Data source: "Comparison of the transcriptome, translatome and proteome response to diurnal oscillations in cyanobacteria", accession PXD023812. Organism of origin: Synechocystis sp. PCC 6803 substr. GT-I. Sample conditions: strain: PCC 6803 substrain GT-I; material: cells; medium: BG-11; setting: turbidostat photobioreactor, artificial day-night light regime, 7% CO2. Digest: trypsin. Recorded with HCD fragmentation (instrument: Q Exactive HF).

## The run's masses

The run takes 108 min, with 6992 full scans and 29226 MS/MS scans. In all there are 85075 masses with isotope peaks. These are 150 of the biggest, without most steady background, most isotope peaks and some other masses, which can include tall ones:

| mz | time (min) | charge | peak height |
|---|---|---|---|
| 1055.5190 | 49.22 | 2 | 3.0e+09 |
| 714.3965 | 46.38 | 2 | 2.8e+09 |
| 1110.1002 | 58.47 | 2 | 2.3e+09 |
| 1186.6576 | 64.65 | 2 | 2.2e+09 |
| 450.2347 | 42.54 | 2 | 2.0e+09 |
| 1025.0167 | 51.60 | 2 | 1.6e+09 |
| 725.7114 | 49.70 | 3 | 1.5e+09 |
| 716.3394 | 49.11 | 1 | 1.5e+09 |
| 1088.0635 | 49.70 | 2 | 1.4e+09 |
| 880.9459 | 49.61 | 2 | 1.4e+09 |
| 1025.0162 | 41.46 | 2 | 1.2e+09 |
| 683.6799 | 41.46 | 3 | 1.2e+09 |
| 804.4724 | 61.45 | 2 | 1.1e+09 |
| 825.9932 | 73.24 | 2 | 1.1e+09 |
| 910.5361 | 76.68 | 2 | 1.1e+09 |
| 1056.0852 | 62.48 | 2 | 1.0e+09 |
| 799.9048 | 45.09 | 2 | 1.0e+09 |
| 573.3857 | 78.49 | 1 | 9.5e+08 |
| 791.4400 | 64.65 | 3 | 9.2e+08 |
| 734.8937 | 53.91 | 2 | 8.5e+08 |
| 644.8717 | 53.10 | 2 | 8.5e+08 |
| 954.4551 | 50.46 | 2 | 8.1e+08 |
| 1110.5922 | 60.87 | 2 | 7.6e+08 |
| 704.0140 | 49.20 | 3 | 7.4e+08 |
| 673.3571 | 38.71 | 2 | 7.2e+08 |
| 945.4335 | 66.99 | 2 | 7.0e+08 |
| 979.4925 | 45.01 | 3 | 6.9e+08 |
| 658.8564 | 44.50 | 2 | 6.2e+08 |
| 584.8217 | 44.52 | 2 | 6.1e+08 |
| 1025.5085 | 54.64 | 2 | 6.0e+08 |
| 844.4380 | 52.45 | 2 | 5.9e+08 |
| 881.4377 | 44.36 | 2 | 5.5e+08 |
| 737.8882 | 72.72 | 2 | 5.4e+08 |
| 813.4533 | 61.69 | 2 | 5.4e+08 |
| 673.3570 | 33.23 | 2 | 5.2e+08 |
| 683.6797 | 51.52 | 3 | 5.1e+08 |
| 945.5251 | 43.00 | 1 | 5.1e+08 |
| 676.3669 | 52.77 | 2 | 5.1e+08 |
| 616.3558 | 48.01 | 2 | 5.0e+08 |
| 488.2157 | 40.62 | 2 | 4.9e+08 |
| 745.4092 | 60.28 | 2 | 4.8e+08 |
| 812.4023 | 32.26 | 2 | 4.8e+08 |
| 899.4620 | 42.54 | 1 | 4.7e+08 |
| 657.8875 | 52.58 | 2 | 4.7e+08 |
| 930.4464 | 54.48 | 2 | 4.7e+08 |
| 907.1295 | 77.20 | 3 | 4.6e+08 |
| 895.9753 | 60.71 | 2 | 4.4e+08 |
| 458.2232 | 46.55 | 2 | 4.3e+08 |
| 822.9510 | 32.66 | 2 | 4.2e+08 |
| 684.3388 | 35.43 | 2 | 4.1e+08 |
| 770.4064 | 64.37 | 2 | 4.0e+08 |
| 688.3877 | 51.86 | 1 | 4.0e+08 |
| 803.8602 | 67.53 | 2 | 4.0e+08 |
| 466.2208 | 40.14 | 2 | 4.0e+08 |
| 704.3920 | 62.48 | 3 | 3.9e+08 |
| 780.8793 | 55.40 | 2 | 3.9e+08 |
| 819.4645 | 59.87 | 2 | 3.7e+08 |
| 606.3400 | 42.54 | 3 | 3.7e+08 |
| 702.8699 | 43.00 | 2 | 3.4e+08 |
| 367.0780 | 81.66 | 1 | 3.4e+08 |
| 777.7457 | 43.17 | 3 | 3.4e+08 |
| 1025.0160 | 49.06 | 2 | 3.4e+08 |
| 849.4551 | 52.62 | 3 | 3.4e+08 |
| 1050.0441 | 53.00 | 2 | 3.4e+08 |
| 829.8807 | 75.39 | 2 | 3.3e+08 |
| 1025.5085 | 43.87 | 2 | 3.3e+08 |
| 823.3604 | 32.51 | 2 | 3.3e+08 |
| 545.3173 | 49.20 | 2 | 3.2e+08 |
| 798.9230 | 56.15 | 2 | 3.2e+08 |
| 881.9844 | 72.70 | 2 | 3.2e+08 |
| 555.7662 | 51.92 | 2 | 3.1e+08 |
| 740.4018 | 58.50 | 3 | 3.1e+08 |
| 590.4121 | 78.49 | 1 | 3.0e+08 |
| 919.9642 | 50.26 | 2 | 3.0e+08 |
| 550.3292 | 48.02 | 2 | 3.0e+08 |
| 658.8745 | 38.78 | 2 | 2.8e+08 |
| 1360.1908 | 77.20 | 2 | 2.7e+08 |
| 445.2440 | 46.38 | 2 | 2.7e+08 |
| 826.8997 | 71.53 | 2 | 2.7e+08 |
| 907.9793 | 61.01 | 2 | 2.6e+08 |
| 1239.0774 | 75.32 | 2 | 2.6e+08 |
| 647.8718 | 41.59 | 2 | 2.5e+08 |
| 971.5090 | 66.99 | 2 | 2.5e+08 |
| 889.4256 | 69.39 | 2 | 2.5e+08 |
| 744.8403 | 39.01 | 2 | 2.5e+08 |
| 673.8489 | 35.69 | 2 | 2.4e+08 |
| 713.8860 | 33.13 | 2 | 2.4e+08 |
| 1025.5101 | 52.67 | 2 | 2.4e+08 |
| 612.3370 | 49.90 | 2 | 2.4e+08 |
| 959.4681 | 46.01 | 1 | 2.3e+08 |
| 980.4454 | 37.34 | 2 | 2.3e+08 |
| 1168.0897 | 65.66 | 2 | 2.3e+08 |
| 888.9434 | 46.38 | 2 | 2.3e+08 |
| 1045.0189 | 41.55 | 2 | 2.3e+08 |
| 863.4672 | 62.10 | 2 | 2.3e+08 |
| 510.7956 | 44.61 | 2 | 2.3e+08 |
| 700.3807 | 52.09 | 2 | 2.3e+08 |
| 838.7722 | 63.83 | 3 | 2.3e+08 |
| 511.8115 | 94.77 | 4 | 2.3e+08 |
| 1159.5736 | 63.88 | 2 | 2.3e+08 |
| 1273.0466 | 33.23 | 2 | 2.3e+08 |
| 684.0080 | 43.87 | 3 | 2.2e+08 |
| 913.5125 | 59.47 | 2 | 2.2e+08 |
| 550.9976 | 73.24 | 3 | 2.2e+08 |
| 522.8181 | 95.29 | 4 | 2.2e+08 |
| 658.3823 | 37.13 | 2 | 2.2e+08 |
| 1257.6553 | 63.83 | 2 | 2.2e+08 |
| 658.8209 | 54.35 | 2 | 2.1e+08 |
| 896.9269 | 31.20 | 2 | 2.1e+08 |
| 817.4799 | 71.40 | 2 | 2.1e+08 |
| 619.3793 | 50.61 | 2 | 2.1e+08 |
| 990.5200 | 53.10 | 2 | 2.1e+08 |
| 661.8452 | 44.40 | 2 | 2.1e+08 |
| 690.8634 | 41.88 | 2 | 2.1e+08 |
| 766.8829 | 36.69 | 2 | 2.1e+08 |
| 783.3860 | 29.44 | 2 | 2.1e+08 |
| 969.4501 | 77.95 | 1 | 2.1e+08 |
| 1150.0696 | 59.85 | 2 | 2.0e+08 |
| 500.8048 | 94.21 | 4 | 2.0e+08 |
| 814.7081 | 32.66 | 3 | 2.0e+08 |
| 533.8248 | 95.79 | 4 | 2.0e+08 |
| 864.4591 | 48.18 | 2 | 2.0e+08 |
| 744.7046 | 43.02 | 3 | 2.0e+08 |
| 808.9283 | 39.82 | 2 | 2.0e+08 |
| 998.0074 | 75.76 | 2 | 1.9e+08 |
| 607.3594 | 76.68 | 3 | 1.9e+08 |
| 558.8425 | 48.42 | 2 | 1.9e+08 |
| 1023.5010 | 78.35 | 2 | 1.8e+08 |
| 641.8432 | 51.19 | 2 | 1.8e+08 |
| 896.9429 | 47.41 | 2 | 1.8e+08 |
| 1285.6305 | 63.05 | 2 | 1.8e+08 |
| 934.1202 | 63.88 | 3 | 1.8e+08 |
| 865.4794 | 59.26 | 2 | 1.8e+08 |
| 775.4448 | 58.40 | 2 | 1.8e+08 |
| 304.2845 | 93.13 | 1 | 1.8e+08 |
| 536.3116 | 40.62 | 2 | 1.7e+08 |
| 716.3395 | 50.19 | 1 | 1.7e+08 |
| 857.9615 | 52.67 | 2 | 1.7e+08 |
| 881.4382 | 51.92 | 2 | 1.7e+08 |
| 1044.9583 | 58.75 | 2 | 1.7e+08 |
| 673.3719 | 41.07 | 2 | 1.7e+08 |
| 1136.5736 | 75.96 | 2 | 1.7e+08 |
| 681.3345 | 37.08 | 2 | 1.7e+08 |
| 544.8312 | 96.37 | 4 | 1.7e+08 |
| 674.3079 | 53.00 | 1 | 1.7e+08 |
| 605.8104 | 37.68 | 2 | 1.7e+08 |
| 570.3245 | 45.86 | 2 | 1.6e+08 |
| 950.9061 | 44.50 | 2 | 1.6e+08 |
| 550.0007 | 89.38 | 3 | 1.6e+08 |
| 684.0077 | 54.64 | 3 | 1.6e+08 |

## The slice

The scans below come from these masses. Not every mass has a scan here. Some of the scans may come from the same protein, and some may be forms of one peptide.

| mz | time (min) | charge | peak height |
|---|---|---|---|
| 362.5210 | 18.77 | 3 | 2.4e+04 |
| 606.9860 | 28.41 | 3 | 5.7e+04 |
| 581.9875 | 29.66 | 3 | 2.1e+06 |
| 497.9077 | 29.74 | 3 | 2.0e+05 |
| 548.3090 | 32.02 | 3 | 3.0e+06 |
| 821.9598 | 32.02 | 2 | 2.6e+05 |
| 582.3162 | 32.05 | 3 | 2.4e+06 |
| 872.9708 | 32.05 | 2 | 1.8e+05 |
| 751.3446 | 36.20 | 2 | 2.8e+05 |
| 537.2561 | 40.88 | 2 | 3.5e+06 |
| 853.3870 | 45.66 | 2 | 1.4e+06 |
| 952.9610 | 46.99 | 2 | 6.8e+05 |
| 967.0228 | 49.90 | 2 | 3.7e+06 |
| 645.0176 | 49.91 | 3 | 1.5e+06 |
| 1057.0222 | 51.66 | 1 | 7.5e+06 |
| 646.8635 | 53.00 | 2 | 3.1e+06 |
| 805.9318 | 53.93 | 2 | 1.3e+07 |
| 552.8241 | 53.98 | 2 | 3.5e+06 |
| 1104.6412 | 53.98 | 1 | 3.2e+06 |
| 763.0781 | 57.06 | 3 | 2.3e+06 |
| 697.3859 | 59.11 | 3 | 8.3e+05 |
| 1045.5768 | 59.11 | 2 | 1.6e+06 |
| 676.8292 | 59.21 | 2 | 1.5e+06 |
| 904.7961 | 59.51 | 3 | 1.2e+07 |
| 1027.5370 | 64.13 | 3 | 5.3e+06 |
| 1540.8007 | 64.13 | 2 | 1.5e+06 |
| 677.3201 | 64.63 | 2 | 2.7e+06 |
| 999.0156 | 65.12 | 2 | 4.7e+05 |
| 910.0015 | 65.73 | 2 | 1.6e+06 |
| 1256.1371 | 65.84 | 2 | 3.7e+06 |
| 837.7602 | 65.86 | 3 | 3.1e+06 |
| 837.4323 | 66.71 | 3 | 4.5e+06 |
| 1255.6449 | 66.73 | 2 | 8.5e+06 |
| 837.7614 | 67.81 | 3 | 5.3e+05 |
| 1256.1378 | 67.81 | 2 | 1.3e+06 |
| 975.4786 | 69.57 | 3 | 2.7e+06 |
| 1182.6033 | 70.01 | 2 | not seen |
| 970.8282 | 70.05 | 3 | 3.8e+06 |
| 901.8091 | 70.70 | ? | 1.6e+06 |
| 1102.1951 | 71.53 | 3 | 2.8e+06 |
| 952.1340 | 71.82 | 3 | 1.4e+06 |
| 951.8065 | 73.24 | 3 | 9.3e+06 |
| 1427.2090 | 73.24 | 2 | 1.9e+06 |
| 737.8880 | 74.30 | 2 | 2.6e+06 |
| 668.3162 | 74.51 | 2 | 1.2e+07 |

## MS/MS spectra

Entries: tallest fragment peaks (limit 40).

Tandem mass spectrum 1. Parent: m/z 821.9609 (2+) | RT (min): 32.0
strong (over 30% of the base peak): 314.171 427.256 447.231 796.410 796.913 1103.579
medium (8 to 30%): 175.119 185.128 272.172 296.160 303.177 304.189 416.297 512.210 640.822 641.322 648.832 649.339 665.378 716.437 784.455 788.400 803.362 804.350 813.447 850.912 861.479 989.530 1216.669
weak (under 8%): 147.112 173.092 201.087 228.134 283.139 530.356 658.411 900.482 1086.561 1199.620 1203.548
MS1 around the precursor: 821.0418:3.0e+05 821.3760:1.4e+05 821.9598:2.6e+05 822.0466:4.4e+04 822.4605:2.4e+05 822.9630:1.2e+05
Annotation: 147.112 (y1 +K), 416.297 (y3 +RI), 861.479 (y8), 989.530 (y9 +Q), 1103.579 (y10 +N), 1216.669 (y11 +I), 665.378 (y12 2+ +L), 185.128 (b2 +IA), 314.171 (b3 +E), 427.256 (b4 +L), 1086.561 (y10-NH3), 296.160 (b3-H2O), 813.447 (precursor-NH3 2+)
Peptide candidates:
- IAELINQGATTDRIK (prob. 0.99)
Protein: General secretion pathway protein E (gspE, Q55155)

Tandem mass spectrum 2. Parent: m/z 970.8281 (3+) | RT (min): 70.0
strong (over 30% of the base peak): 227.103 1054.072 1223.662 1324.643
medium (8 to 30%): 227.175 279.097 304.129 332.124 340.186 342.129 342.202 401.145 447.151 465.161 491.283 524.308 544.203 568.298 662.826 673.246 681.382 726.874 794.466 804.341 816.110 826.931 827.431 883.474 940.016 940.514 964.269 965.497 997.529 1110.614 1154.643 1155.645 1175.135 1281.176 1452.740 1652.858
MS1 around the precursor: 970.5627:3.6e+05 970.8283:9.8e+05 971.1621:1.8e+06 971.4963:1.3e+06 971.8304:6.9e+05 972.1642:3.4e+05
Annotation: 491.283 (y5), 965.497 (y9), 1324.643 (y12 +PFD), 662.826 (y12 2+), 1452.740 (y13 +K), 726.874 (y13 2+), 1652.858 (y15 +SL), 826.931 (y15 2+), 883.474 (y16 2+ +I), 940.016 (y17 2+ +L), 997.529 (y18 2+ +D), 1054.072 (y19 2+ +I), 1110.614 (y20 2+ +I), 1175.135 (y21 2+ +E), 1223.662 (y22 2+ +P), 1281.176 (y23 2+ +D), 465.161 (b4), 804.341 (b7 +PEI), 332.124 (b3-H2O), 447.151 (b4-H2O), 544.203 (b5-H2O), 673.246 (b6-H2O), 227.103 (PE internal), 227.175 (II internal), 279.097 (YD internal), 340.186 (PEI internal), 342.129 (DPE internal), 342.202 (IID internal), 568.298 (PEIID internal), 681.382 (PEIIDL internal), 827.431 (y15 2+ iso1), 940.514 (y17 2+ iso1)
Peptide candidates:
- EGYDPEIIDLISLKPFDMETISASVK (prob. 0.99)
Protein: Pyruvate dehydrogenase E1 beta subunit (pdhB, P73405)

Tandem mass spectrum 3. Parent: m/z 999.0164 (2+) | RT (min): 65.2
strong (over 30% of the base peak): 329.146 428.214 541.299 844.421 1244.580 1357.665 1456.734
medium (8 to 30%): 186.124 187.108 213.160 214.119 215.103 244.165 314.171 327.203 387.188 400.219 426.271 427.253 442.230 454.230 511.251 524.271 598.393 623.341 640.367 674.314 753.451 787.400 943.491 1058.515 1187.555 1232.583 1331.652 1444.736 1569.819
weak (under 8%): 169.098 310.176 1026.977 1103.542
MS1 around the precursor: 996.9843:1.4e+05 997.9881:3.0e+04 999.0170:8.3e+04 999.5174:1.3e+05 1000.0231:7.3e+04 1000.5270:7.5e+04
Annotation: 310.176 (y2 +YK), 454.230 (y4 +GS), 511.251 (y5 +G), 674.314 (y6 +Y), 787.400 (y7 +L), 844.421 (y8 +G), 943.491 (y9 +V), 1058.515 (y10 +D), 1187.555 (y11 +E), 1244.580 (y12 +G), 1357.665 (y13 +L), 1456.734 (y14 +V), 1569.819 (y15 +L), 215.103 (b2 +DV), 329.146 (b3 +N), 428.214 (b4 +V), 541.299 (b5 +L), 640.367 (b6 +V), 753.451 (b7 +L), 524.271 (b5-NH3), 623.341 (b6-NH3), 187.108 (a2), 400.219 (a4), 186.124 (VN-CO internal), 213.160 (VL internal), 214.119 (VN internal), 327.203 (NVL internal), 426.271 (VNVL internal)
Peptide candidates:
- DVNVLVLGEDVGLYGGSYK (prob. 0.99)
Protein: Pyruvate dehydrogenase E1 beta subunit (pdhB, P73405)

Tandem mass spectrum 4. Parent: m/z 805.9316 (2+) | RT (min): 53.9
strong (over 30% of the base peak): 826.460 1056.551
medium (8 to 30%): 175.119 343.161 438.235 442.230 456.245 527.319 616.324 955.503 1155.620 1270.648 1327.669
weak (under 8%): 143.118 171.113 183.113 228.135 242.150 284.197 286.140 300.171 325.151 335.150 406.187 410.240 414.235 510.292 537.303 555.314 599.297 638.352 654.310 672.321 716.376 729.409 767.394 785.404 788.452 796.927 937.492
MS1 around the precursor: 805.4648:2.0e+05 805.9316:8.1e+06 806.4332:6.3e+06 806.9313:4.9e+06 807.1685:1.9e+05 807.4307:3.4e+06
Annotation: 175.119 (y1 +R), 335.150 (y2 +C(cam)), 406.187 (y3 +A), 616.324 (y5 +PL), 729.409 (y6 +L), 826.460 (y7 +P), 955.503 (y8 +E), 1056.551 (y9 +T), 1155.620 (y10 +V), 1270.648 (y11 +D), 1327.669 (y12 +G), 171.113 (b2 +LG), 284.197 (b3 +I), 456.245 (b5 +GD), 555.314 (b6 +V), 785.404 (b8 +TE), 599.297 (y5-NH3), 937.492 (y8-H2O), 438.235 (b5-H2O), 537.303 (b6-H2O), 638.352 (b7-H2O), 767.394 (b8-H2O), 143.118 (a2), 527.319 (a6), 796.927 (precursor-H2O 2+), 228.135 (GIG internal), 286.140 (IGD internal), 343.161 (GIGD internal)
Peptide candidates:
- LGIGDVTEPLPLAC(cam)R (prob. 0.99)
Protein: LL-diaminopimelate aminotransferase (dapL, Q55828)

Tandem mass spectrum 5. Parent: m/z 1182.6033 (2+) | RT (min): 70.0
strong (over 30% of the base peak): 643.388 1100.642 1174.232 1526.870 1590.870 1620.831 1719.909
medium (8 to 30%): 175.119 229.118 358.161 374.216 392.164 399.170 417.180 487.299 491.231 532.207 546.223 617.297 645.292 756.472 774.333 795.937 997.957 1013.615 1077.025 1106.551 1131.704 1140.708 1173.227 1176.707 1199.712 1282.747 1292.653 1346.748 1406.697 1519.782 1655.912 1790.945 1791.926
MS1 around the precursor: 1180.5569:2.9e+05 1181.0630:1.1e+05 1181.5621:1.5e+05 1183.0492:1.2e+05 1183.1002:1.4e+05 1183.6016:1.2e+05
Annotation: 175.119 (y1 +R), 374.216 (y3 +AQ), 487.299 (y4 +L), 643.388 (y6 +GV), 756.472 (y7 +L), 1013.615 (y10 +GSL), 1100.642 (y11 +S), 1199.712 (y12 +V), 1346.748 (y13 +M(ox)), 1590.870 (y15 +PF), 795.937 (y15 2+), 1719.909 (y16 +E), 229.118 (b2 +LD), 358.161 (b3 +E), 546.223 (b5 +MG), 645.292 (b6 +V), 774.333 (b7 +E), 1282.747 (y13-CH4SO), 1526.870 (y15-CH4SO), 1655.912 (y16-CH4SO), 617.297 (a6), 392.164 (PFM(ox) internal), 417.180 (EMGV internal), 491.231 (PFM(ox)V internal)
Peptide candidates:
- LDEMGVEPFM(ox)VSGSLLGVLAQR (prob. 0.99)
Protein: General secretion pathway protein E (gspE, Q55155)

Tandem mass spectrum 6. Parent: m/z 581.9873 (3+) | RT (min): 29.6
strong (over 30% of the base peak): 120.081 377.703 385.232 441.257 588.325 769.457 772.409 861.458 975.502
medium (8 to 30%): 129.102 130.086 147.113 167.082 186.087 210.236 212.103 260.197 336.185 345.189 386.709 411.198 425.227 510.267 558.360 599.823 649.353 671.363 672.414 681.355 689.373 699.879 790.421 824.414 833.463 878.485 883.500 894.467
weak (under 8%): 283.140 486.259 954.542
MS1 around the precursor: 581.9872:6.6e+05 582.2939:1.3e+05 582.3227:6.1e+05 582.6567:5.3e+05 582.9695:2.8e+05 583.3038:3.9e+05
Annotation: 147.113 (y1 +K), 260.197 (y2 +I), 558.360 (y5 +AQV), 769.457 (y7 +PN), 385.232 (y7 2+), 883.500 (y8 +N), 954.542 (y9 +A), 441.257 (b4), 588.325 (b5 +F), 689.373 (b6 +T), 345.189 (b6 2+), 790.421 (b7 +T), 861.458 (b8 +A), 975.502 (b9 +N), 129.102 (y1-H2O), 130.086 (y1-NH3), 120.081 (b2-NH3 2+), 671.363 (b6-H2O), 336.185 (b6-H2O 2+), 772.409 (b7-H2O), 386.709 (b7-H2O 2+), 833.463 (a8), 186.087 (NA internal), 212.103 (NP internal), 283.140 (ANP internal), 411.198 (PNAQ internal), 510.267 (PNAQV internal)
Peptide candidates:
- RVNAFTTANPNAQVIK (prob. 0.99)
Protein: LL-diaminopimelate aminotransferase (dapL, Q55828)

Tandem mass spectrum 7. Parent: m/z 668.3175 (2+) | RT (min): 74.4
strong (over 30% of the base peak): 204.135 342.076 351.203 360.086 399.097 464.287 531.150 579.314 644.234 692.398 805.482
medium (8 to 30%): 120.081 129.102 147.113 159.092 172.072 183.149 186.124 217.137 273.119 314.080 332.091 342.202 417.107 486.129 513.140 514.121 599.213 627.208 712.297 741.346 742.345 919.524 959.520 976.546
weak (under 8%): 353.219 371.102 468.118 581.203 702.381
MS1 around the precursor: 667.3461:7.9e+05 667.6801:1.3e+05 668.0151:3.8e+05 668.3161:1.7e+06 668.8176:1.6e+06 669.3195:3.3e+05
Annotation: 147.113 (y1 +K), 204.135 (y2 +G), 351.203 (y3 +F), 464.287 (y4 +I), 579.314 (y5 +D), 692.398 (y6 +L), 805.482 (y7 +I), 919.524 (y8 +N), 976.546 (y9 +G), 360.086 (b3 +C(pyrocam)DT), 417.107 (b4 +G), 531.150 (b5 +N), 644.234 (b6 +I), 129.102 (y1-H2O), 186.124 (y2-H2O), 959.520 (y9-NH3), 342.076 (b3-H2O), 399.097 (b4-H2O), 513.140 (b5-H2O), 514.121 (b5-NH3), 627.208 (b6-NH3), 332.091 (a3), 172.072 (GN internal), 273.119 (TGN internal), 342.202 (ILD internal), 120.081 (immonium F)
Peptide candidates:
- C(pyrocam)DTGNILDIFGK (prob. 0.70)
Protein: LL-diaminopimelate aminotransferase (dapL, Q55828), if the peptide is right

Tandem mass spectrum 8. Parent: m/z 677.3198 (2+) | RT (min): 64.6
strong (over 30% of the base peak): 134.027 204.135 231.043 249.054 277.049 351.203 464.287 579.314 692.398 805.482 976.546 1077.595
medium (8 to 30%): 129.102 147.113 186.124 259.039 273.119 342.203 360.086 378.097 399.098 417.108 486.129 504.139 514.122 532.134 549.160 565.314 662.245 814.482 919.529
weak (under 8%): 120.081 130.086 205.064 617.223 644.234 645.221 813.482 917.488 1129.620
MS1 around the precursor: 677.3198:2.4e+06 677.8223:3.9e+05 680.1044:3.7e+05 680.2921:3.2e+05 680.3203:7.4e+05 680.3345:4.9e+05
Annotation: nothing assigned
Peptide candidates: unknown

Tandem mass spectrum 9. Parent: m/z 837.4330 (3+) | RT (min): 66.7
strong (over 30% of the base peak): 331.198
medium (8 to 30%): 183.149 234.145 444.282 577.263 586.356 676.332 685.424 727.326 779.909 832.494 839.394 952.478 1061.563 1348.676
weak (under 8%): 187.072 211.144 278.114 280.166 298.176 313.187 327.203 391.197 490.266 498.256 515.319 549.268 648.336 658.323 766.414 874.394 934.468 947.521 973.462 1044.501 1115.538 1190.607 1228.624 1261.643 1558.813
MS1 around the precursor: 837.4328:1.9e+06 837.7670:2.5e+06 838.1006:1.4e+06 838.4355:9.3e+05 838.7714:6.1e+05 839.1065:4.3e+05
Annotation: 234.145 (y2 +SK), 331.198 (y3 +P), 444.282 (y4 +I), 515.319 (y5 +A), 586.356 (y6 +A), 685.424 (y7 +V), 832.494 (y8 +F), 947.521 (y9 +D), 1061.563 (y10 +N), 1190.607 (y11 +E), 1261.643 (y12 +A), 1348.676 (y13 +S), 1558.813 (y15 +PI), 779.909 (y15 2+), 187.072 (b2 +GE), 577.263 (b6), 676.332 (b7 +V), 839.394 (b8 +Y), 952.478 (b9 +L), 313.187 (y3-H2O), 658.323 (b7-H2O), 934.468 (b9-H2O), 549.268 (a6), 648.336 (a7), 183.149 (LP-CO internal), 211.144 (LP internal), 278.114 (YGG internal), 280.166 (PIS-H2O internal), 298.176 (PIS internal), 327.203 (GGLV internal), 391.197 (YGGL internal), 498.256 (PISAE internal)
Peptide candidates:
- GEYGGLVYLPISAENDFVAAIPSK (prob. 0.99)
Protein: LL-diaminopimelate aminotransferase (dapL, Q55828)

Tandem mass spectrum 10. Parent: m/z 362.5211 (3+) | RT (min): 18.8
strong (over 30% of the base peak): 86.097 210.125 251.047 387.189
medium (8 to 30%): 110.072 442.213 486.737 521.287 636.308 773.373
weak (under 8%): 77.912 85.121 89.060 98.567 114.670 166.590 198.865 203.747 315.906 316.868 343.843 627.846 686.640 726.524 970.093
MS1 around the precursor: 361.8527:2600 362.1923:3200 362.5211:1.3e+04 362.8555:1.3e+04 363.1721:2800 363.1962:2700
Annotation: 521.287 (y4), 636.308 (y5 +D), 773.373 (y6 +H), 387.189 (y6 2+), 486.737 (y8 2+ +AQ), 442.213 (y7-H2O 2+), 86.097 (immonium L/I), 110.072 (immonium H)
Peptide candidates:
- IAQHDFQAR (prob. 0.99)
Protein: LL-diaminopimelate aminotransferase (dapL, Q55828)

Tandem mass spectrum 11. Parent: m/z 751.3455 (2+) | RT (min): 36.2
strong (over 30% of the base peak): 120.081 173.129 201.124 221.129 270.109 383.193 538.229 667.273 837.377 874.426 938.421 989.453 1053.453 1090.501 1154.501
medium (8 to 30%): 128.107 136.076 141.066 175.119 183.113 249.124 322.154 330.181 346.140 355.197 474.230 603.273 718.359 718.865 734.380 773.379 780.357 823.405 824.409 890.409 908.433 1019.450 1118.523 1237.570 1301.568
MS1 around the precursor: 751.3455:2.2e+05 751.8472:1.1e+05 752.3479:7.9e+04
Annotation: 175.119 (y1 +R), 322.154 (y2 +M(ox)), 538.229 (y4 +SE), 667.273 (y5 +E), 780.357 (y6 +L), 837.377 (y7 +G), 938.421 (y8 +T), 1053.453 (y9 +D), 1154.501 (y10 +T), 1301.568 (y11 +F), 201.124 (b2 +VT), 474.230 (y4-CH4SO), 603.273 (y5-CH4SO), 773.379 (y7-CH4SO), 874.426 (y8-CH4SO), 989.453 (y9-CH4SO), 1090.501 (y10-CH4SO), 1237.570 (y11-CH4SO), 183.113 (b2-H2O), 330.181 (b3-H2O), 173.129 (a2), 221.129 (TF-CO internal), 249.124 (TF internal), 120.081 (immonium F)
Peptide candidates:
- VTFTDTGLESEM(ox)R (prob. 0.99)
Protein: General secretion pathway protein E (gspE, Q55155)

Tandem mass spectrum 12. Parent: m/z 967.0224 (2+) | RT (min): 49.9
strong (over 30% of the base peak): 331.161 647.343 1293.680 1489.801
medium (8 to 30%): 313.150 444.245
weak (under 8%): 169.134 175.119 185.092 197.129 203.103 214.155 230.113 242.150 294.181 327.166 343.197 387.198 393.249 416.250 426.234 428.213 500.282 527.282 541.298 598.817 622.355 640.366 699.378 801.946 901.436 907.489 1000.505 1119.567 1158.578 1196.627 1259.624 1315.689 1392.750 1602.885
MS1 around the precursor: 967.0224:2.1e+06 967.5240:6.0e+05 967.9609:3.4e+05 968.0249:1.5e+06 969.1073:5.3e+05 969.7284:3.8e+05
Annotation: 175.119 (y1 +R), 387.198 (y3 +PD), 500.282 (y4 +L), 699.378 (y6 +QA), 901.436 (y8 +SD), 1000.505 (y9 +V), 1196.627 (y11 +PV), 598.817 (y11 2+), 1293.680 (y12 +P), 647.343 (y12 2+), 1392.750 (y13 +V), 1489.801 (y14 +P), 1602.885 (y15 +I), 801.946 (y15 2+), 203.103 (b2 +TT), 331.161 (b3 +Q), 444.245 (b4 +I), 541.298 (b5 +P), 640.366 (b6 +V), 907.489 (y17-H2O 2+), 185.092 (b2-H2O), 313.150 (b3-H2O), 426.234 (b4-H2O), 622.355 (b6-H2O), 416.250 (a4), 169.134 (PV-CO internal), 197.129 (PV internal), 214.155 (QI-CO internal), 230.113 (TQ internal), 242.150 (QI internal), 294.181 (PVP internal), 343.197 (TQI internal), 393.249 (VPPV internal), 428.213 (DQAL internal)
Peptide candidates:
- TTQIPVPPVVSDQALPDR (prob. 0.99)
Protein: GMP synthase [glutamine-hydrolyzing] (guaA, P49057)

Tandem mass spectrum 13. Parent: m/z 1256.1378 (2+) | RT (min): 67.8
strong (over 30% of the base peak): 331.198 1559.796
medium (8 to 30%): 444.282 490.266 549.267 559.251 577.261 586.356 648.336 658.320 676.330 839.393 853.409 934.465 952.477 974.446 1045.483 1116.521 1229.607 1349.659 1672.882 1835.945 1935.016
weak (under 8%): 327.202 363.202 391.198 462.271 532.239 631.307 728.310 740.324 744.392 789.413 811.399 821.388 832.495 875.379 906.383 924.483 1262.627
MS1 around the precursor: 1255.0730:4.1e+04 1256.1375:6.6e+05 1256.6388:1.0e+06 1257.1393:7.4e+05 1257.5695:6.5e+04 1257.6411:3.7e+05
Compared with scan 9, the neutral mass is about 0.98 Da heavier. The peaks in common include scan 9's b6, b7, b8, b9, y3, y4, y6 and y8. Moved by the same mass: that scan's y12 to 1262.627, y13 to 1349.659, y15 to 1559.796.
Annotation: 331.198 (y3 +PSK), 444.282 (y4 +I), 586.356 (y6 +AA), 832.495 (y8 +FV), 1262.627 (y12), 1349.659 (y13 +S), 1559.796 (y15 +PI), 1672.882 (y16 +L), 1835.945 (y17 +Y), 1935.016 (y18 +V), 577.261 (b6), 676.330 (b7 +V), 839.393 (b8 +Y), 952.477 (b9 +L), 559.251 (b6-H2O), 658.320 (b7-H2O), 821.388 (b8-H2O), 934.465 (b9-H2O), 549.267 (a6), 648.336 (a7), 811.399 (a8), 924.483 (a9), 327.202 (GGLV internal), 391.198 (YGGL internal)
Peptide candidates:
- GEYGGLVYLPISAEN(deam)DFVAAIPSK (prob. 0.85)
Protein: LL-diaminopimelate aminotransferase (dapL, Q55828)

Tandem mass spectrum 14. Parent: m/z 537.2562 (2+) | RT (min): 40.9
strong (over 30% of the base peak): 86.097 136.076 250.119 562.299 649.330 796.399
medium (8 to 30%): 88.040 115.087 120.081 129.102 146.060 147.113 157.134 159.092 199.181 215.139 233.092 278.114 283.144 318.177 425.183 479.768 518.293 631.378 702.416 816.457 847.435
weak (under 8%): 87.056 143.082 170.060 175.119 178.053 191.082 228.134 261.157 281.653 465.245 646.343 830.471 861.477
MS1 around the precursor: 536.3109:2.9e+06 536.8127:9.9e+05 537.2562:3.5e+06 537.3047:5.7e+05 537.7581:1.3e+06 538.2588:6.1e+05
Annotation: 147.113 (y1 +K), 261.157 (y2 +N), 318.177 (y3 +G), 465.245 (y4 +F), 562.299 (y5 +P), 281.653 (y5 2+), 649.330 (y6 +S), 796.399 (y7 +F), 278.114 (b2 +NY), 425.183 (b3 +F), 129.102 (y1-H2O), 87.056 (a1), 250.119 (a2), 120.081 (immonium F), 136.076 (immonium Y)
Peptide candidates:
- NYFSPFGNK (prob. 0.99)
Protein: General secretion pathway protein E (gspE, Q55155)
Further peaks fit a co-eluting peptide: AAINALETLR (2+, m/z 536.31): 143.082 (b2), 175.119 (y1), 518.293 (y4), 631.378 (y5), 702.416 (y6), 816.457 (y7)

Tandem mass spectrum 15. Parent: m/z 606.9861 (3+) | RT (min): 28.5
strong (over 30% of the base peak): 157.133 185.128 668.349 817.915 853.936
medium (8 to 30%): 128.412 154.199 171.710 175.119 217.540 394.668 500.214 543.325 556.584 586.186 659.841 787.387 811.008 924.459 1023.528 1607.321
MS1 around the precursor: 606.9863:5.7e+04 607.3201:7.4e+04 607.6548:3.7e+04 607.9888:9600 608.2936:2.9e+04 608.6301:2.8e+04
Annotation: 175.119 (y1 +R), 543.325 (y5), 787.387 (y7 +DQ(deam)), 924.459 (y8 +H), 1023.528 (y9 +V), 668.349 (y12 2+ +QAI), 817.915 (y15 2+ +GNQ), 185.128 (b2 +LA), 659.841 (y12-NH3 2+), 157.133 (a2)
Peptide candidates:
- LAGNQQAIVHDQ(deam)PGITR (prob. 0.85)
Protein: GTPase Der (der, P74120)

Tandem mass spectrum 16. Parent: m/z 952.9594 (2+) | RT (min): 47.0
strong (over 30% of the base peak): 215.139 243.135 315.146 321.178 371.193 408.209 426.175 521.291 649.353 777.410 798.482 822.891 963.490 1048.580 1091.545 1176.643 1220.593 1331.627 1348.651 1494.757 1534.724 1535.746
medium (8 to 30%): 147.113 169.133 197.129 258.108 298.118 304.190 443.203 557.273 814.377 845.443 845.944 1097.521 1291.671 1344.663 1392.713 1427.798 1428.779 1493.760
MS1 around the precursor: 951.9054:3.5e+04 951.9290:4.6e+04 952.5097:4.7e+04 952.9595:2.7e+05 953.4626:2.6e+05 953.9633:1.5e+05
Annotation: 147.113 (y1 +K), 321.178 (y3 +SS), 408.209 (y4 +S), 521.291 (y5 +L), 649.353 (y6 +Q), 777.410 (y7 +Q), 963.490 (y8 +W), 1091.545 (y9 +Q), 1220.593 (y10 +E), 1348.651 (y11 +Q), 1534.724 (y12 +W), 243.135 (b2 +LE), 371.193 (b3 +Q), 557.273 (b4 +W), 814.377 (b6 +QE), 1331.627 (y11-NH3), 822.891 (y13-H2O 2+), 215.139 (a2), 258.108 (EQ internal), 315.146 (QW internal), 443.203 (QWQ internal)
Peptide candidates:
- LEQWQEQWQQLSSSK (prob. 0.99)
Protein: L-aspartate oxidase (nadB, P74562)

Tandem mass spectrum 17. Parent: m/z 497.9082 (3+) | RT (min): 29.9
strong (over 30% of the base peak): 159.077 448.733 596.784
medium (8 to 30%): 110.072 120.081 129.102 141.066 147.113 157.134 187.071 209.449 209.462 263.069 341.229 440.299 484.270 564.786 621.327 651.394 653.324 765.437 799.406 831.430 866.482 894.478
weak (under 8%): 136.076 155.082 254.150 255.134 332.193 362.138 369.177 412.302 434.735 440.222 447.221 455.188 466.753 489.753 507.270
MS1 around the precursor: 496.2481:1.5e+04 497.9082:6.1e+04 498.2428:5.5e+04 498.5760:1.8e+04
Annotation: 147.113 (y1 +K), 332.193 (y3 +GQ), 447.221 (y4 +N(deam)), 831.430 (y7 +VER), 596.784 (y10 2+ +DM(ox)V), 653.324 (y11 2+ +I), 187.071 (b2 +DA), 129.102 (y1-H2O), 564.786 (y10-CH4SO 2+), 621.327 (y11-CH4SO 2+), 159.077 (a2), 362.138 (DM(ox)V internal)
Peptide candidates:
- DAIDM(ox)VVERN(deam)GQK (prob. 0.98)
Protein: GTPase Der (der, P74120)

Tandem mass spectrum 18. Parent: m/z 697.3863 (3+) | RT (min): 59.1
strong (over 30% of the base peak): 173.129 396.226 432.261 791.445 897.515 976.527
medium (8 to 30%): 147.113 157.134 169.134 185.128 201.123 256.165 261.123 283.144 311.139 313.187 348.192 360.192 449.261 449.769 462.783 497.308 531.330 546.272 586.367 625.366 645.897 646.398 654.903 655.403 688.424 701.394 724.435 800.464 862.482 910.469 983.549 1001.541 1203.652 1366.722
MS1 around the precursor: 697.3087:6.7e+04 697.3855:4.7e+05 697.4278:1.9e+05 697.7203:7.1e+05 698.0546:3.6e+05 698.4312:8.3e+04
Annotation: 147.113 (y1 +K), 432.261 (y3 +WV), 531.330 (y4 +V), 791.445 (y6 +PY), 396.226 (y6 2+), 862.482 (y7 +A), 976.527 (y8 +N), 1203.652 (y11 +GGI), 1366.722 (y12 +Y), 185.128 (b2 +LA), 256.165 (b3 +A), 497.308 (b6 +AGL), 625.366 (b7 +Q), 724.435 (b8 +V), 1001.541 (b11 +YGG), 157.134 (a2), 261.123 (PY internal), 313.187 (AAGL internal), 360.192 (PYV internal), 546.272 (PYVW internal)
Peptide candidates:
- LAAAGLQVYGGINAPYVWVK (prob. 0.99)
Protein: LL-diaminopimelate aminotransferase (dapL, Q55828)
Further peaks fit a co-eluting peptide: TVFVSSSMGPSIPVDINALR (3+, m/z 697.37): 201.123 (b2), 348.192 (b3), 586.367 (y5), 701.394 (y6), 800.464 (y7), 897.515 (y8)

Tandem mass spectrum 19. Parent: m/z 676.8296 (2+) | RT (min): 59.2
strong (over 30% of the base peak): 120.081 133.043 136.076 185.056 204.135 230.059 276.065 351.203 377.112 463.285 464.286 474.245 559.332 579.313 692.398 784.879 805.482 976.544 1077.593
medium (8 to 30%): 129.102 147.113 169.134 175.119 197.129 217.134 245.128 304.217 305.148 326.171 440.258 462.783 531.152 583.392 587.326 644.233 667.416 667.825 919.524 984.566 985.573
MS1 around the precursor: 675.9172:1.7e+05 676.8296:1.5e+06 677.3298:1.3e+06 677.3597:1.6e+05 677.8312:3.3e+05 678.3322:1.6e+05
Annotation: 147.113 (y1 +K), 204.135 (y2 +G), 351.203 (y3 +F), 464.286 (y4 +I), 579.313 (y5 +D), 692.398 (y6 +L), 805.482 (y7 +I), 919.524 (y8 +N), 976.544 (y9 +G), 1077.593 (y10 +T), 276.065 (b2 +C(cam)D), 377.112 (b3 +T), 129.102 (y1-H2O), 531.152 (b5-NH3), 644.233 (b6-NH3), 133.043 (a1), 667.825 (precursor-H2O 2+), 120.081 (immonium F)
Peptide candidates:
- C(cam)DTGNILDIFGK (prob. 0.99)
Protein: LL-diaminopimelate aminotransferase (dapL, Q55828)

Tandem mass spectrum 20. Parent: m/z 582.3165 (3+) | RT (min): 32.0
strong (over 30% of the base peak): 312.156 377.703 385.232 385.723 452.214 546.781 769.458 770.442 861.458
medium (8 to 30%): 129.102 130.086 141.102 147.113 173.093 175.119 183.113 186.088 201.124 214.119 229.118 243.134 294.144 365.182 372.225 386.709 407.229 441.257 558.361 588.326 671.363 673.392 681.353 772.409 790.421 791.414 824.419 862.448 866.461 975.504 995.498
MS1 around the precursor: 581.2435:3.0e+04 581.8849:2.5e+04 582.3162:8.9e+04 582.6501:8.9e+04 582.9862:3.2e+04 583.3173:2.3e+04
Relative to scan 6, the neutral mass is about 0.99 Da heavier. Recurring here: scan 6's b4, b5, b7, b8, b9, y1 and y5. Shifted by that mass, divided by the ion's charge: scan 6's y7 to 770.442, y7 2+ to 385.723.
Annotation: 147.113 (y1 +K), 558.361 (y5), 673.392 (y6 +N(deam)), 770.442 (y7 +P), 385.723 (y7 2+), 441.257 (b4), 588.326 (b5 +F), 790.421 (b7 +TT), 861.458 (b8 +A), 975.504 (b9 +N), 129.102 (y1-H2O), 130.086 (y1-NH3), 671.363 (b6-H2O), 772.409 (b7-H2O), 386.709 (b7-H2O 2+), 173.093 (TA internal), 186.088 (NA internal), 214.119 (VN internal)
Peptide candidates:
- RVNAFTTANPN(deam)AQVIK (prob. 0.98)
Protein: LL-diaminopimelate aminotransferase (dapL, Q55828)

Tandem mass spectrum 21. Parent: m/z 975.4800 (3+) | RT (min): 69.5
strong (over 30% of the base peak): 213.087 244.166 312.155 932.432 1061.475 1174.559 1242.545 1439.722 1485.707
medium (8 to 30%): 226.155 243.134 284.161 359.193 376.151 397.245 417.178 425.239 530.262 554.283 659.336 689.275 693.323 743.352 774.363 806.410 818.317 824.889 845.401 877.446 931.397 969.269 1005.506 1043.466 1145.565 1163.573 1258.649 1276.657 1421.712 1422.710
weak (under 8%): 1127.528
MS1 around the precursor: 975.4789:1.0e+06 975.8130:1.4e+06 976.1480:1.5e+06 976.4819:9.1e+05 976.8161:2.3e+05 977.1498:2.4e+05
Annotation: 244.166 (y2 +PK), 359.193 (y3 +D), 659.336 (y6 +SNV), 774.363 (y7 +D), 845.401 (y8 +A), 932.432 (y9 +S), 1061.475 (y10 +E), 1174.559 (y11 +I), 1485.707 (y14 +PDV), 743.352 (y14 2+), 824.889 (y15 2+ +Y), 530.262 (b5), 693.323 (b6 +Y), 806.410 (b7 +L), 877.446 (b8 +A), 1005.506 (b9 +Q), 1163.573 (b11 +GT), 1276.657 (b12 +L), 1439.722 (b13 +Y), 226.155 (y2-H2O), 1043.466 (y10-H2O), 1145.565 (b11-H2O), 1258.649 (b12-H2O), 1421.712 (b13-H2O), 213.087 (PD internal), 243.134 (IE internal), 312.155 (PDV internal), 376.151 (YPD internal), 417.178 (GPFD internal), 425.239 (PDVI internal), 554.283 (PDVIE internal), 1422.710 (b13-H2O iso1)
Peptide candidates:
- LGPFDYLAQGTLYPDVIESADSNVDPK (prob. 0.99)
Protein: GMP synthase [glutamine-hydrolyzing] (guaA, P49057)

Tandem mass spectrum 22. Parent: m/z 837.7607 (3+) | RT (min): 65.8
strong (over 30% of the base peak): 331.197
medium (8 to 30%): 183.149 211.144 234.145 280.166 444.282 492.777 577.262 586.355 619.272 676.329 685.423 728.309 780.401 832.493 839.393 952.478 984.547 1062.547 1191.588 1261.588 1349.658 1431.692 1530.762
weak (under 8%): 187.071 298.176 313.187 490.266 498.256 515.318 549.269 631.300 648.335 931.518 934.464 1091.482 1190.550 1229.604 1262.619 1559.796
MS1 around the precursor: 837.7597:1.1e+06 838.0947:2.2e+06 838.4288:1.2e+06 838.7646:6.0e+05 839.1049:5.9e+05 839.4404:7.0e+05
Same neutral mass as scan 13, in a different charge state, but 2 min earlier. Recurring here: scan 13's b9, y3, y4, y6, y8, y12, y13 and y15.
Annotation: 234.145 (y2 +SK), 331.197 (y3 +P), 444.282 (y4 +I), 515.318 (y5 +A), 586.355 (y6 +A), 685.423 (y7 +V), 832.493 (y8 +F), 1062.547 (y10 +N(deam)D), 1191.588 (y11 +E), 1262.619 (y12 +A), 1349.658 (y13 +S), 1559.796 (y15 +PI), 780.401 (y15 2+), 187.071 (b2 +GE), 577.262 (b6), 676.329 (b7 +V), 839.393 (b8 +Y), 952.478 (b9 +L), 313.187 (y3-H2O), 934.464 (b9-H2O), 549.269 (a6), 648.335 (a7), 183.149 (LP-CO internal), 211.144 (LP internal), 280.166 (PIS-H2O internal), 298.176 (PIS internal), 498.256 (PISAE internal)
Peptide candidates:
- GEYGGLVYLPISAEN(deam)DFVAAIPSK (prob. 0.98)
Protein: LL-diaminopimelate aminotransferase (dapL, Q55828)

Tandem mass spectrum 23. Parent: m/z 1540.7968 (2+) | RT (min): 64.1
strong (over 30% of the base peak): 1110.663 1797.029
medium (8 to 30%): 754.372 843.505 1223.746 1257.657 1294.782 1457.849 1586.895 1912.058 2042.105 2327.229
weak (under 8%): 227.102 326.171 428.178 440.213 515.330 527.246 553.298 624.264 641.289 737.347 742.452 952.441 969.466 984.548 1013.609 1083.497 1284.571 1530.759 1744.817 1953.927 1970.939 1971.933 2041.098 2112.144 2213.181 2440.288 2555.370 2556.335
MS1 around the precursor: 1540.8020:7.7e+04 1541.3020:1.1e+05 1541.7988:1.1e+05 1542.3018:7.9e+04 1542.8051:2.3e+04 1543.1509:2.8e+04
Annotation: 515.330 (y4), 742.452 (y6 +QV), 843.505 (y7 +T), 1013.609 (y9 +GI), 1110.663 (y10 +P), 1223.746 (y11 +L), 1294.782 (y12 +A), 1457.849 (y13 +Y), 1586.895 (y14 +E), 1797.029 (y16 +PI), 1912.058 (y17 +D), 2041.098 (y18 +E), 2112.144 (y19 +A), 2213.181 (y20 +T), 2327.229 (y21 +N), 428.178 (b4), 527.246 (b5 +V), 641.289 (b6 +N), 754.372 (b7 +I), 969.466 (b9 +NT), 1284.571 (b12 +AED), 1970.939 (b18), 624.264 (b6-NH3), 737.347 (b7-NH3), 952.441 (b9-NH3), 227.102 (PE internal), 326.171 (PEV internal), 440.213 (PEVN internal), 553.298 (PEVNI internal), 1971.933 (b18 iso1), 2042.105 (y18 iso1)
Peptide candidates:
- NSPEVNINTAEDPIEYALPGITQVQVIR (prob. 0.99)
Protein: General secretion pathway protein E (gspE, Q55155)

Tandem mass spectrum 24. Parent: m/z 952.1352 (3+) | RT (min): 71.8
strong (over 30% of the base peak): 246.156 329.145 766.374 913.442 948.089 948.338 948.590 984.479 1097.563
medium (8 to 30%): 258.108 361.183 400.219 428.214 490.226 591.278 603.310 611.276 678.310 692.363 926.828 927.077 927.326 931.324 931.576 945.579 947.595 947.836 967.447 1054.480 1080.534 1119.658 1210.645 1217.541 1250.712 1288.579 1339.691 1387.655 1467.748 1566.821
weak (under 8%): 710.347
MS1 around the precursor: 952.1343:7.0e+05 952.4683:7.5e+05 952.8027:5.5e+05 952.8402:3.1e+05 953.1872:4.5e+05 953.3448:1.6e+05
Annotation: 246.156 (y2 +AR), 361.183 (y3 +N(deam)), 490.226 (y4 +E), 603.310 (y5 +L), 766.374 (y6 +Y), 913.442 (y7 +F), 984.479 (y8 +A), 1097.563 (y9 +I), 1210.645 (y10 +L), 1339.691 (y11 +E), 1467.748 (y12 +Q), 1566.821 (y13 +V), 258.108 (b3 +GAE), 329.145 (b4 +A), 428.214 (b5 +V), 591.278 (b6 +Y), 678.310 (b7 +S), 1288.579 (b13), 1387.655 (b14 +V), 967.447 (y8-NH3), 1080.534 (y9-NH3), 400.219 (a5), 611.276 (PEGQAQ internal)
Peptide candidates:
- GAEAVYSPEGQAQVQELIAFYLEN(deam)AR (prob. 0.99)
Protein: LL-diaminopimelate aminotransferase (dapL, Q55828)

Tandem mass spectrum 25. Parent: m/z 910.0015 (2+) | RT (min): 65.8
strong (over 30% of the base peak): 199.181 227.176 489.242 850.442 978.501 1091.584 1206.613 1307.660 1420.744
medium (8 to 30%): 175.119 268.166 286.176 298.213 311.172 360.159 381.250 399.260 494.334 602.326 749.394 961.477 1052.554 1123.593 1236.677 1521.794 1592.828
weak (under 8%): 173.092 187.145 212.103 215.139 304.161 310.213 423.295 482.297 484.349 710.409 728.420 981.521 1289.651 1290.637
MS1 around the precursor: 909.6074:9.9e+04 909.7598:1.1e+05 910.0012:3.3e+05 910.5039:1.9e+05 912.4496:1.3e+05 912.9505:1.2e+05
Annotation: 175.119 (y1 +R), 304.161 (y2 +E), 489.242 (y4 +GQ), 602.326 (y5 +L), 749.394 (y6 +F), 850.442 (y7 +T), 978.501 (y8 +Q), 1091.584 (y9 +L), 1206.613 (y10 +D), 1307.660 (y11 +T), 1420.744 (y12 +L), 1521.794 (y13 +T), 1592.828 (y14 +A), 227.176 (b2 +LL), 298.213 (b3 +A), 399.260 (b4 +T), 728.420 (b7 +LTD), 961.477 (y8-NH3), 1289.651 (y11-H2O), 1290.637 (y11-NH3), 381.250 (b4-H2O), 494.334 (b5-H2O), 710.409 (b7-H2O), 199.181 (a2), 173.092 (AT internal), 187.145 (TL-CO internal), 215.139 (TL internal), 268.166 (LAT-H2O internal), 286.176 (LAT internal)
Peptide candidates:
- LLATLTDLQTFLGQER (prob. 0.99)
Protein: Ribosomal RNA small subunit methyltransferase I (rsmI, P74038)

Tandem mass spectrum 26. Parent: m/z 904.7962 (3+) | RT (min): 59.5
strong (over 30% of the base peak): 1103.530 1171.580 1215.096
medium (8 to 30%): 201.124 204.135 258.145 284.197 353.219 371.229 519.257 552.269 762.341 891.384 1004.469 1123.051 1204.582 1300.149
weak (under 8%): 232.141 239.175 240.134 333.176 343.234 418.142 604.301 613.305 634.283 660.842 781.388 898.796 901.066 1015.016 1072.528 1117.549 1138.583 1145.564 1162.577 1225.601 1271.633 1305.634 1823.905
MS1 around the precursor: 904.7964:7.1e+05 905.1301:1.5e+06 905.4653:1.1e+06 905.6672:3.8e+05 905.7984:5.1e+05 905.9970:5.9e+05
Annotation: 204.135 (y2 +GK), 333.176 (y3 +E), 519.257 (y4 +W), 634.283 (y5 +D), 762.341 (y6 +Q), 891.384 (y7 +E), 1004.469 (y8 +L), 1117.549 (y9 +L), 1204.582 (y10 +S), 1305.634 (y11 +T), 1015.016 (y17 2+), 1072.528 (y18 2+ +D), 1123.051 (y19 2+ +T), 1171.580 (y20 2+ +P), 1215.096 (y21 2+ +S), 1271.633 (y22 2+ +L), 1300.149 (y23 2+ +G), 284.197 (b3 +LGL), 371.229 (b4 +S), 1162.577 (y20-H2O 2+), 353.219 (b4-H2O), 343.234 (a4), 898.796 (precursor-H2O 3+), 201.124 (LS internal), 240.134 (GLS-H2O internal), 258.145 (GLS internal)
Peptide candidates:
- LGLSPTDEERPVLTSLLEQDWEGK (prob. 0.99)
Protein: Thylakoid membrane protein slr0575 (slr0575, Q55403)

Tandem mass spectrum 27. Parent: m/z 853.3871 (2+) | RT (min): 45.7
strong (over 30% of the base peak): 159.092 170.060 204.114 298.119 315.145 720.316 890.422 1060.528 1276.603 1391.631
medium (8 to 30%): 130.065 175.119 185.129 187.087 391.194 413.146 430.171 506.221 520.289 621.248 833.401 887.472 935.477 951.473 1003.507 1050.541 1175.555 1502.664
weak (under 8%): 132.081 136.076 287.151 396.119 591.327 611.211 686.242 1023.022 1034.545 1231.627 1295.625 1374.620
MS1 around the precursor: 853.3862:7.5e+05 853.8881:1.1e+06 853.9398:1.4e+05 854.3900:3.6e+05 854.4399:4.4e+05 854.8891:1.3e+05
Annotation: 175.119 (y1 +R), 391.194 (y3 +SE), 506.221 (y4 +D), 621.248 (y5 +D), 720.316 (y6 +V), 833.401 (y7 +L), 890.422 (y8 +G), 1003.507 (y9 +L), 1060.528 (y10 +G), 1175.555 (y11 +D), 1276.603 (y12 +T), 1391.631 (y13 +D), 315.145 (b2 +WQ), 430.171 (b3 +D), 1502.664 (y14-NH3), 298.119 (b2-NH3), 413.146 (b3-NH3), 686.242 (b6-NH3), 287.151 (a2), 159.092 (immonium W)
Peptide candidates:
- WQDTDGLGLVDDSER (prob. 0.99)
Protein: Ssr3341 protein (ssr3341, P74112)
Further peaks fit a co-eluting peptide: ALVQNMVAAM(ox)AAPTFR (2+, m/z 853.94): 185.129 (b2), 520.289 (y4), 591.327 (y5), 951.473 (y9), 1050.541 (y10), 1295.625 (y12)

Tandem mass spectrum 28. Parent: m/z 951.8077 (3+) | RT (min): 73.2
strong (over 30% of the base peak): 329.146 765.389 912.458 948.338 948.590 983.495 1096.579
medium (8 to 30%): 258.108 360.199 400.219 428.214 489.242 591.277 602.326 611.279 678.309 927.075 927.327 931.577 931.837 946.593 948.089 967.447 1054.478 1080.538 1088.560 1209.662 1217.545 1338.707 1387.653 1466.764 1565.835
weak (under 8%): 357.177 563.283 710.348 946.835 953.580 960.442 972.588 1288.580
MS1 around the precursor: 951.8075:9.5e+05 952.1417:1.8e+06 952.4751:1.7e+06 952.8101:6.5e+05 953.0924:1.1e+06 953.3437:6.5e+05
Against scan 24, this peptide measures about 0.98 Da lighter. Recurring here: scan 24's b3, b4, b5, b6, b7, b13 and b14. Shifted by that mass: scan 24's y3 to 360.199, y4 to 489.242, y5 to 602.326, y6 to 765.389, y7 to 912.458.
Annotation: 360.199 (y3 +NAR), 489.242 (y4 +E), 602.326 (y5 +L), 765.389 (y6 +Y), 912.458 (y7 +F), 983.495 (y8 +A), 1096.579 (y9 +I), 1209.662 (y10 +L), 1338.707 (y11 +E), 1466.764 (y12 +Q), 1565.835 (y13 +V), 1088.560 (y19 2+), 258.108 (b3 +GAE), 329.146 (b4 +A), 428.214 (b5 +V), 591.277 (b6 +Y), 678.309 (b7 +S), 1288.580 (b13), 1387.653 (b14 +V), 400.219 (a5), 563.283 (a6), 357.177 (VQE internal), 611.279 (PEGQAQ internal)
Peptide candidates:
- GAEAVYSPEGQAQVQELIAFYLENAR (prob. 0.99)
Protein: LL-diaminopimelate aminotransferase (dapL, Q55828)

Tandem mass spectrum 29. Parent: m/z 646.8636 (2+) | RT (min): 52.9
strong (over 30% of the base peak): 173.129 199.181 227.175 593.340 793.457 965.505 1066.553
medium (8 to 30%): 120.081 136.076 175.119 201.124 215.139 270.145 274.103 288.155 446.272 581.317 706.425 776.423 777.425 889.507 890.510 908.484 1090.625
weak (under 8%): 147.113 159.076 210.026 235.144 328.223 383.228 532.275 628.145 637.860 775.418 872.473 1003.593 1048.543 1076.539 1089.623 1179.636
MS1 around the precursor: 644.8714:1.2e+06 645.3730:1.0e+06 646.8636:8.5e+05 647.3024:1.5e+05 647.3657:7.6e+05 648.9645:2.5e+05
Annotation: 175.119 (y1 +R), 446.272 (y4 +GTI), 593.340 (y5 +F), 706.425 (y6 +L), 793.457 (y7 +S), 908.484 (y8 +D), 965.505 (y9 +G), 1066.553 (y10 +T), 1179.636 (y11 +L), 227.175 (b2 +LL), 328.223 (b3 +T), 776.423 (y7-NH3), 1048.543 (y10-H2O), 581.317 (y11-H2O 2+), 199.181 (a2), 637.860 (precursor-H2O 2+), 159.076 (TG internal), 173.129 (SL-CO internal), 201.124 (SL internal), 215.139 (LT internal), 274.103 (TGD internal), 120.081 (immonium F)
Peptide candidates:
- LLTGDSLFGTIR (prob. 0.99)
Protein: Ssr3341 protein (ssr3341, P74112)

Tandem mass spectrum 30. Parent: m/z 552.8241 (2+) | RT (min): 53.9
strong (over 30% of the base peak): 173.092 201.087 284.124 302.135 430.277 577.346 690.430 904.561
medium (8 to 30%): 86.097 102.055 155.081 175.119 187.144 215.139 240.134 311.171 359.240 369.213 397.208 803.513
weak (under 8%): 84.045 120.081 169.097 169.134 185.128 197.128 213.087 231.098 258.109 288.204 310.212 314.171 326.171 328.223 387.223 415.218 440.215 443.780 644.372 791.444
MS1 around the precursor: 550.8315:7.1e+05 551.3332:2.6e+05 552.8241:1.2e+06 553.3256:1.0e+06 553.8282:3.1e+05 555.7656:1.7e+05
Annotation: 175.119 (y1 +R), 288.204 (y2 +L), 359.240 (y3 +A), 430.277 (y4 +A), 577.346 (y5 +F), 690.430 (y6 +L), 803.513 (y7 +L), 904.561 (y8 +T), 201.087 (b2 +AE), 302.135 (b3 +T), 415.218 (b4 +L), 443.780 (y8-H2O 2+), 284.124 (b3-H2O), 397.208 (b4-H2O), 173.092 (a2), 387.223 (a4), 185.128 (AL internal), 187.144 (TL-CO internal), 197.128 (TL-H2O internal), 213.087 (ET-H2O internal), 215.139 (TL internal), 231.098 (ET internal), 310.212 (TLL-H2O internal), 328.223 (TLL internal), 84.045 (immonium E-H2O), 86.097 (immonium L/I), 102.055 (immonium E), 120.081 (immonium F)
Peptide candidates:
- AETLLFAALR (prob. 0.99)
Protein: Pyruvate dehydrogenase E1 beta subunit (pdhB, P73405)

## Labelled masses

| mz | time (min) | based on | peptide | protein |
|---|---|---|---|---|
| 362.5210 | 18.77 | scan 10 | IAQHDFQAR | dapL |
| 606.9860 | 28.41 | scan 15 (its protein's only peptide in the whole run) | LAGNQQAIVHDQ(deam)PGITR | der (rests on one peptide) |
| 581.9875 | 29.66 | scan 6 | RVNAFTTANPNAQVIK | dapL |
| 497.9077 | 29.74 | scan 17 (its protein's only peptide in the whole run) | DAIDM(ox)VVERN(deam)GQK | der (rests on one peptide) |
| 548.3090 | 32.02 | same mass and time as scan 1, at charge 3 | IAELINQGATTDRIK | gspE |
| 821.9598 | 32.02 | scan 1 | IAELINQGATTDRIK | gspE |
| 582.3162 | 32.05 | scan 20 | RVNAFTTANPN(deam)AQVIK | dapL |
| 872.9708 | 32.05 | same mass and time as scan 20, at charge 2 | RVNAFTTANPN(deam)AQVIK | dapL |
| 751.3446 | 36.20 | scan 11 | VTFTDTGLESEM(ox)R | gspE |
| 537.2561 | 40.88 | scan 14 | NYFSPFGNK | gspE |
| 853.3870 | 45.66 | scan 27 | WQDTDGLGLVDDSER | Ssr3341 protein (P74112) |
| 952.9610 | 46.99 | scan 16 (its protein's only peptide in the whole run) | LEQWQEQWQQLSSSK | nadB (rests on one peptide) |
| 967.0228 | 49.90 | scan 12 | TTQIPVPPVVSDQALPDR | guaA |
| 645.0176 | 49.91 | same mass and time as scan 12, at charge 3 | TTQIPVPPVVSDQALPDR | guaA |
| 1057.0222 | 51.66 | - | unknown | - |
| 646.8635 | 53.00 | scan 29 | LLTGDSLFGTIR | Ssr3341 protein (P74112) |
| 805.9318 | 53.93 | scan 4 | LGIGDVTEPLPLAC(cam)R | dapL |
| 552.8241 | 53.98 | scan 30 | AETLLFAALR | pdhB |
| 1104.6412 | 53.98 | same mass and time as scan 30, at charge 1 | AETLLFAALR | pdhB |
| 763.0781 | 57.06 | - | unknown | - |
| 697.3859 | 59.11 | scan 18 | LAAAGLQVYGGINAPYVWVK | dapL |
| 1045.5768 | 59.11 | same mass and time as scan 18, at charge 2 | LAAAGLQVYGGINAPYVWVK | dapL |
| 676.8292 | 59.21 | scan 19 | C(cam)DTGNILDIFGK | dapL |
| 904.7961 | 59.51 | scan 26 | LGLSPTDEERPVLTSLLEQDWEGK | slr0575 |
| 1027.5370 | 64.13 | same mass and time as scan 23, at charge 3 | NSPEVNINTAEDPIEYALPGITQVQVIR | gspE |
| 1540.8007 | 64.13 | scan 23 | NSPEVNINTAEDPIEYALPGITQVQVIR | gspE |
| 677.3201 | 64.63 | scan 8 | unknown | - |
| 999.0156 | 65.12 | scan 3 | DVNVLVLGEDVGLYGGSYK | pdhB |
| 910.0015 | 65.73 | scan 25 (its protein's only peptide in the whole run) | LLATLTDLQTFLGQER | rsmI (rests on one peptide) |
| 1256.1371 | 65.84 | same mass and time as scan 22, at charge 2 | GEYGGLVYLPISAEN(deam)DFVAAIPSK | dapL |
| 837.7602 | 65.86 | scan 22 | GEYGGLVYLPISAEN(deam)DFVAAIPSK | dapL |
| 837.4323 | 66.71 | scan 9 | GEYGGLVYLPISAENDFVAAIPSK | dapL |
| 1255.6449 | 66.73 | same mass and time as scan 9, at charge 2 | GEYGGLVYLPISAENDFVAAIPSK | dapL |
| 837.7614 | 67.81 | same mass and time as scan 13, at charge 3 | GEYGGLVYLPISAEN(deam)DFVAAIPSK | dapL |
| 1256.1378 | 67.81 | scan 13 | GEYGGLVYLPISAEN(deam)DFVAAIPSK | dapL |
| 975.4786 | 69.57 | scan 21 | LGPFDYLAQGTLYPDVIESADSNVDPK | guaA |
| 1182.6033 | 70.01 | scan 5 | LDEMGVEPFM(ox)VSGSLLGVLAQR | gspE |
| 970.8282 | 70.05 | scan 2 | EGYDPEIIDLISLKPFDMETISASVK | pdhB |
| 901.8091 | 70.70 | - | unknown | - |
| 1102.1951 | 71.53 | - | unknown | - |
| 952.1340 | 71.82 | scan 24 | GAEAVYSPEGQAQVQELIAFYLEN(deam)AR | dapL |
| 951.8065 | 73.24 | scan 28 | GAEAVYSPEGQAQVQELIAFYLENAR | dapL |
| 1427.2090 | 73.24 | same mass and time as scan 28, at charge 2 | GAEAVYSPEGQAQVQELIAFYLENAR | dapL |
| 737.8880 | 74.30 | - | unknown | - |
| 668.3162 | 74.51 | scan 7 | C(pyrocam)DTGNILDIFGK (uncertain) | dapL, if the peptide is right |

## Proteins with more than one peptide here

- Scans 1, 5, 11, 14 and 23: 5 peptides of General secretion pathway protein E (gspE, Q55155). These scans cover residues 17-25, 393-420, 481-502, 582-596 and 628-640 of its 672 residues.
- Scans 2, 3 and 30: 3 peptides of Pyruvate dehydrogenase E1 beta subunit (pdhB, P73405). These scans cover residues 2-11, 21-39 and 226-251 of its 324 residues.
- Scans 4, 6, 9, 10, 13, 18, 19, 20, 22, 24 and 28: 7 peptides of LL-diaminopimelate aminotransferase (dapL, Q55828). These scans cover residues 23-53, 85-93, 110-121, 152-175, 301-326 and 332-351 of its 412 residues. Scan 7 may belong here too.
- Scans 12 and 21: 2 peptides of GMP synthase [glutamine-hydrolyzing] (guaA, P49057). These scans cover residues 2-19 and 337-363 of its 542 residues.
- Scans 15 and 17: 2 peptides of GTPase Der (der, P74120). These scans cover residues 23-39 and 213-225 of its 452 residues.
- Scans 27 and 29: 2 peptides of Ssr3341 protein (ssr3341, P74112). These scans cover residues 28-54 of its 70 residues.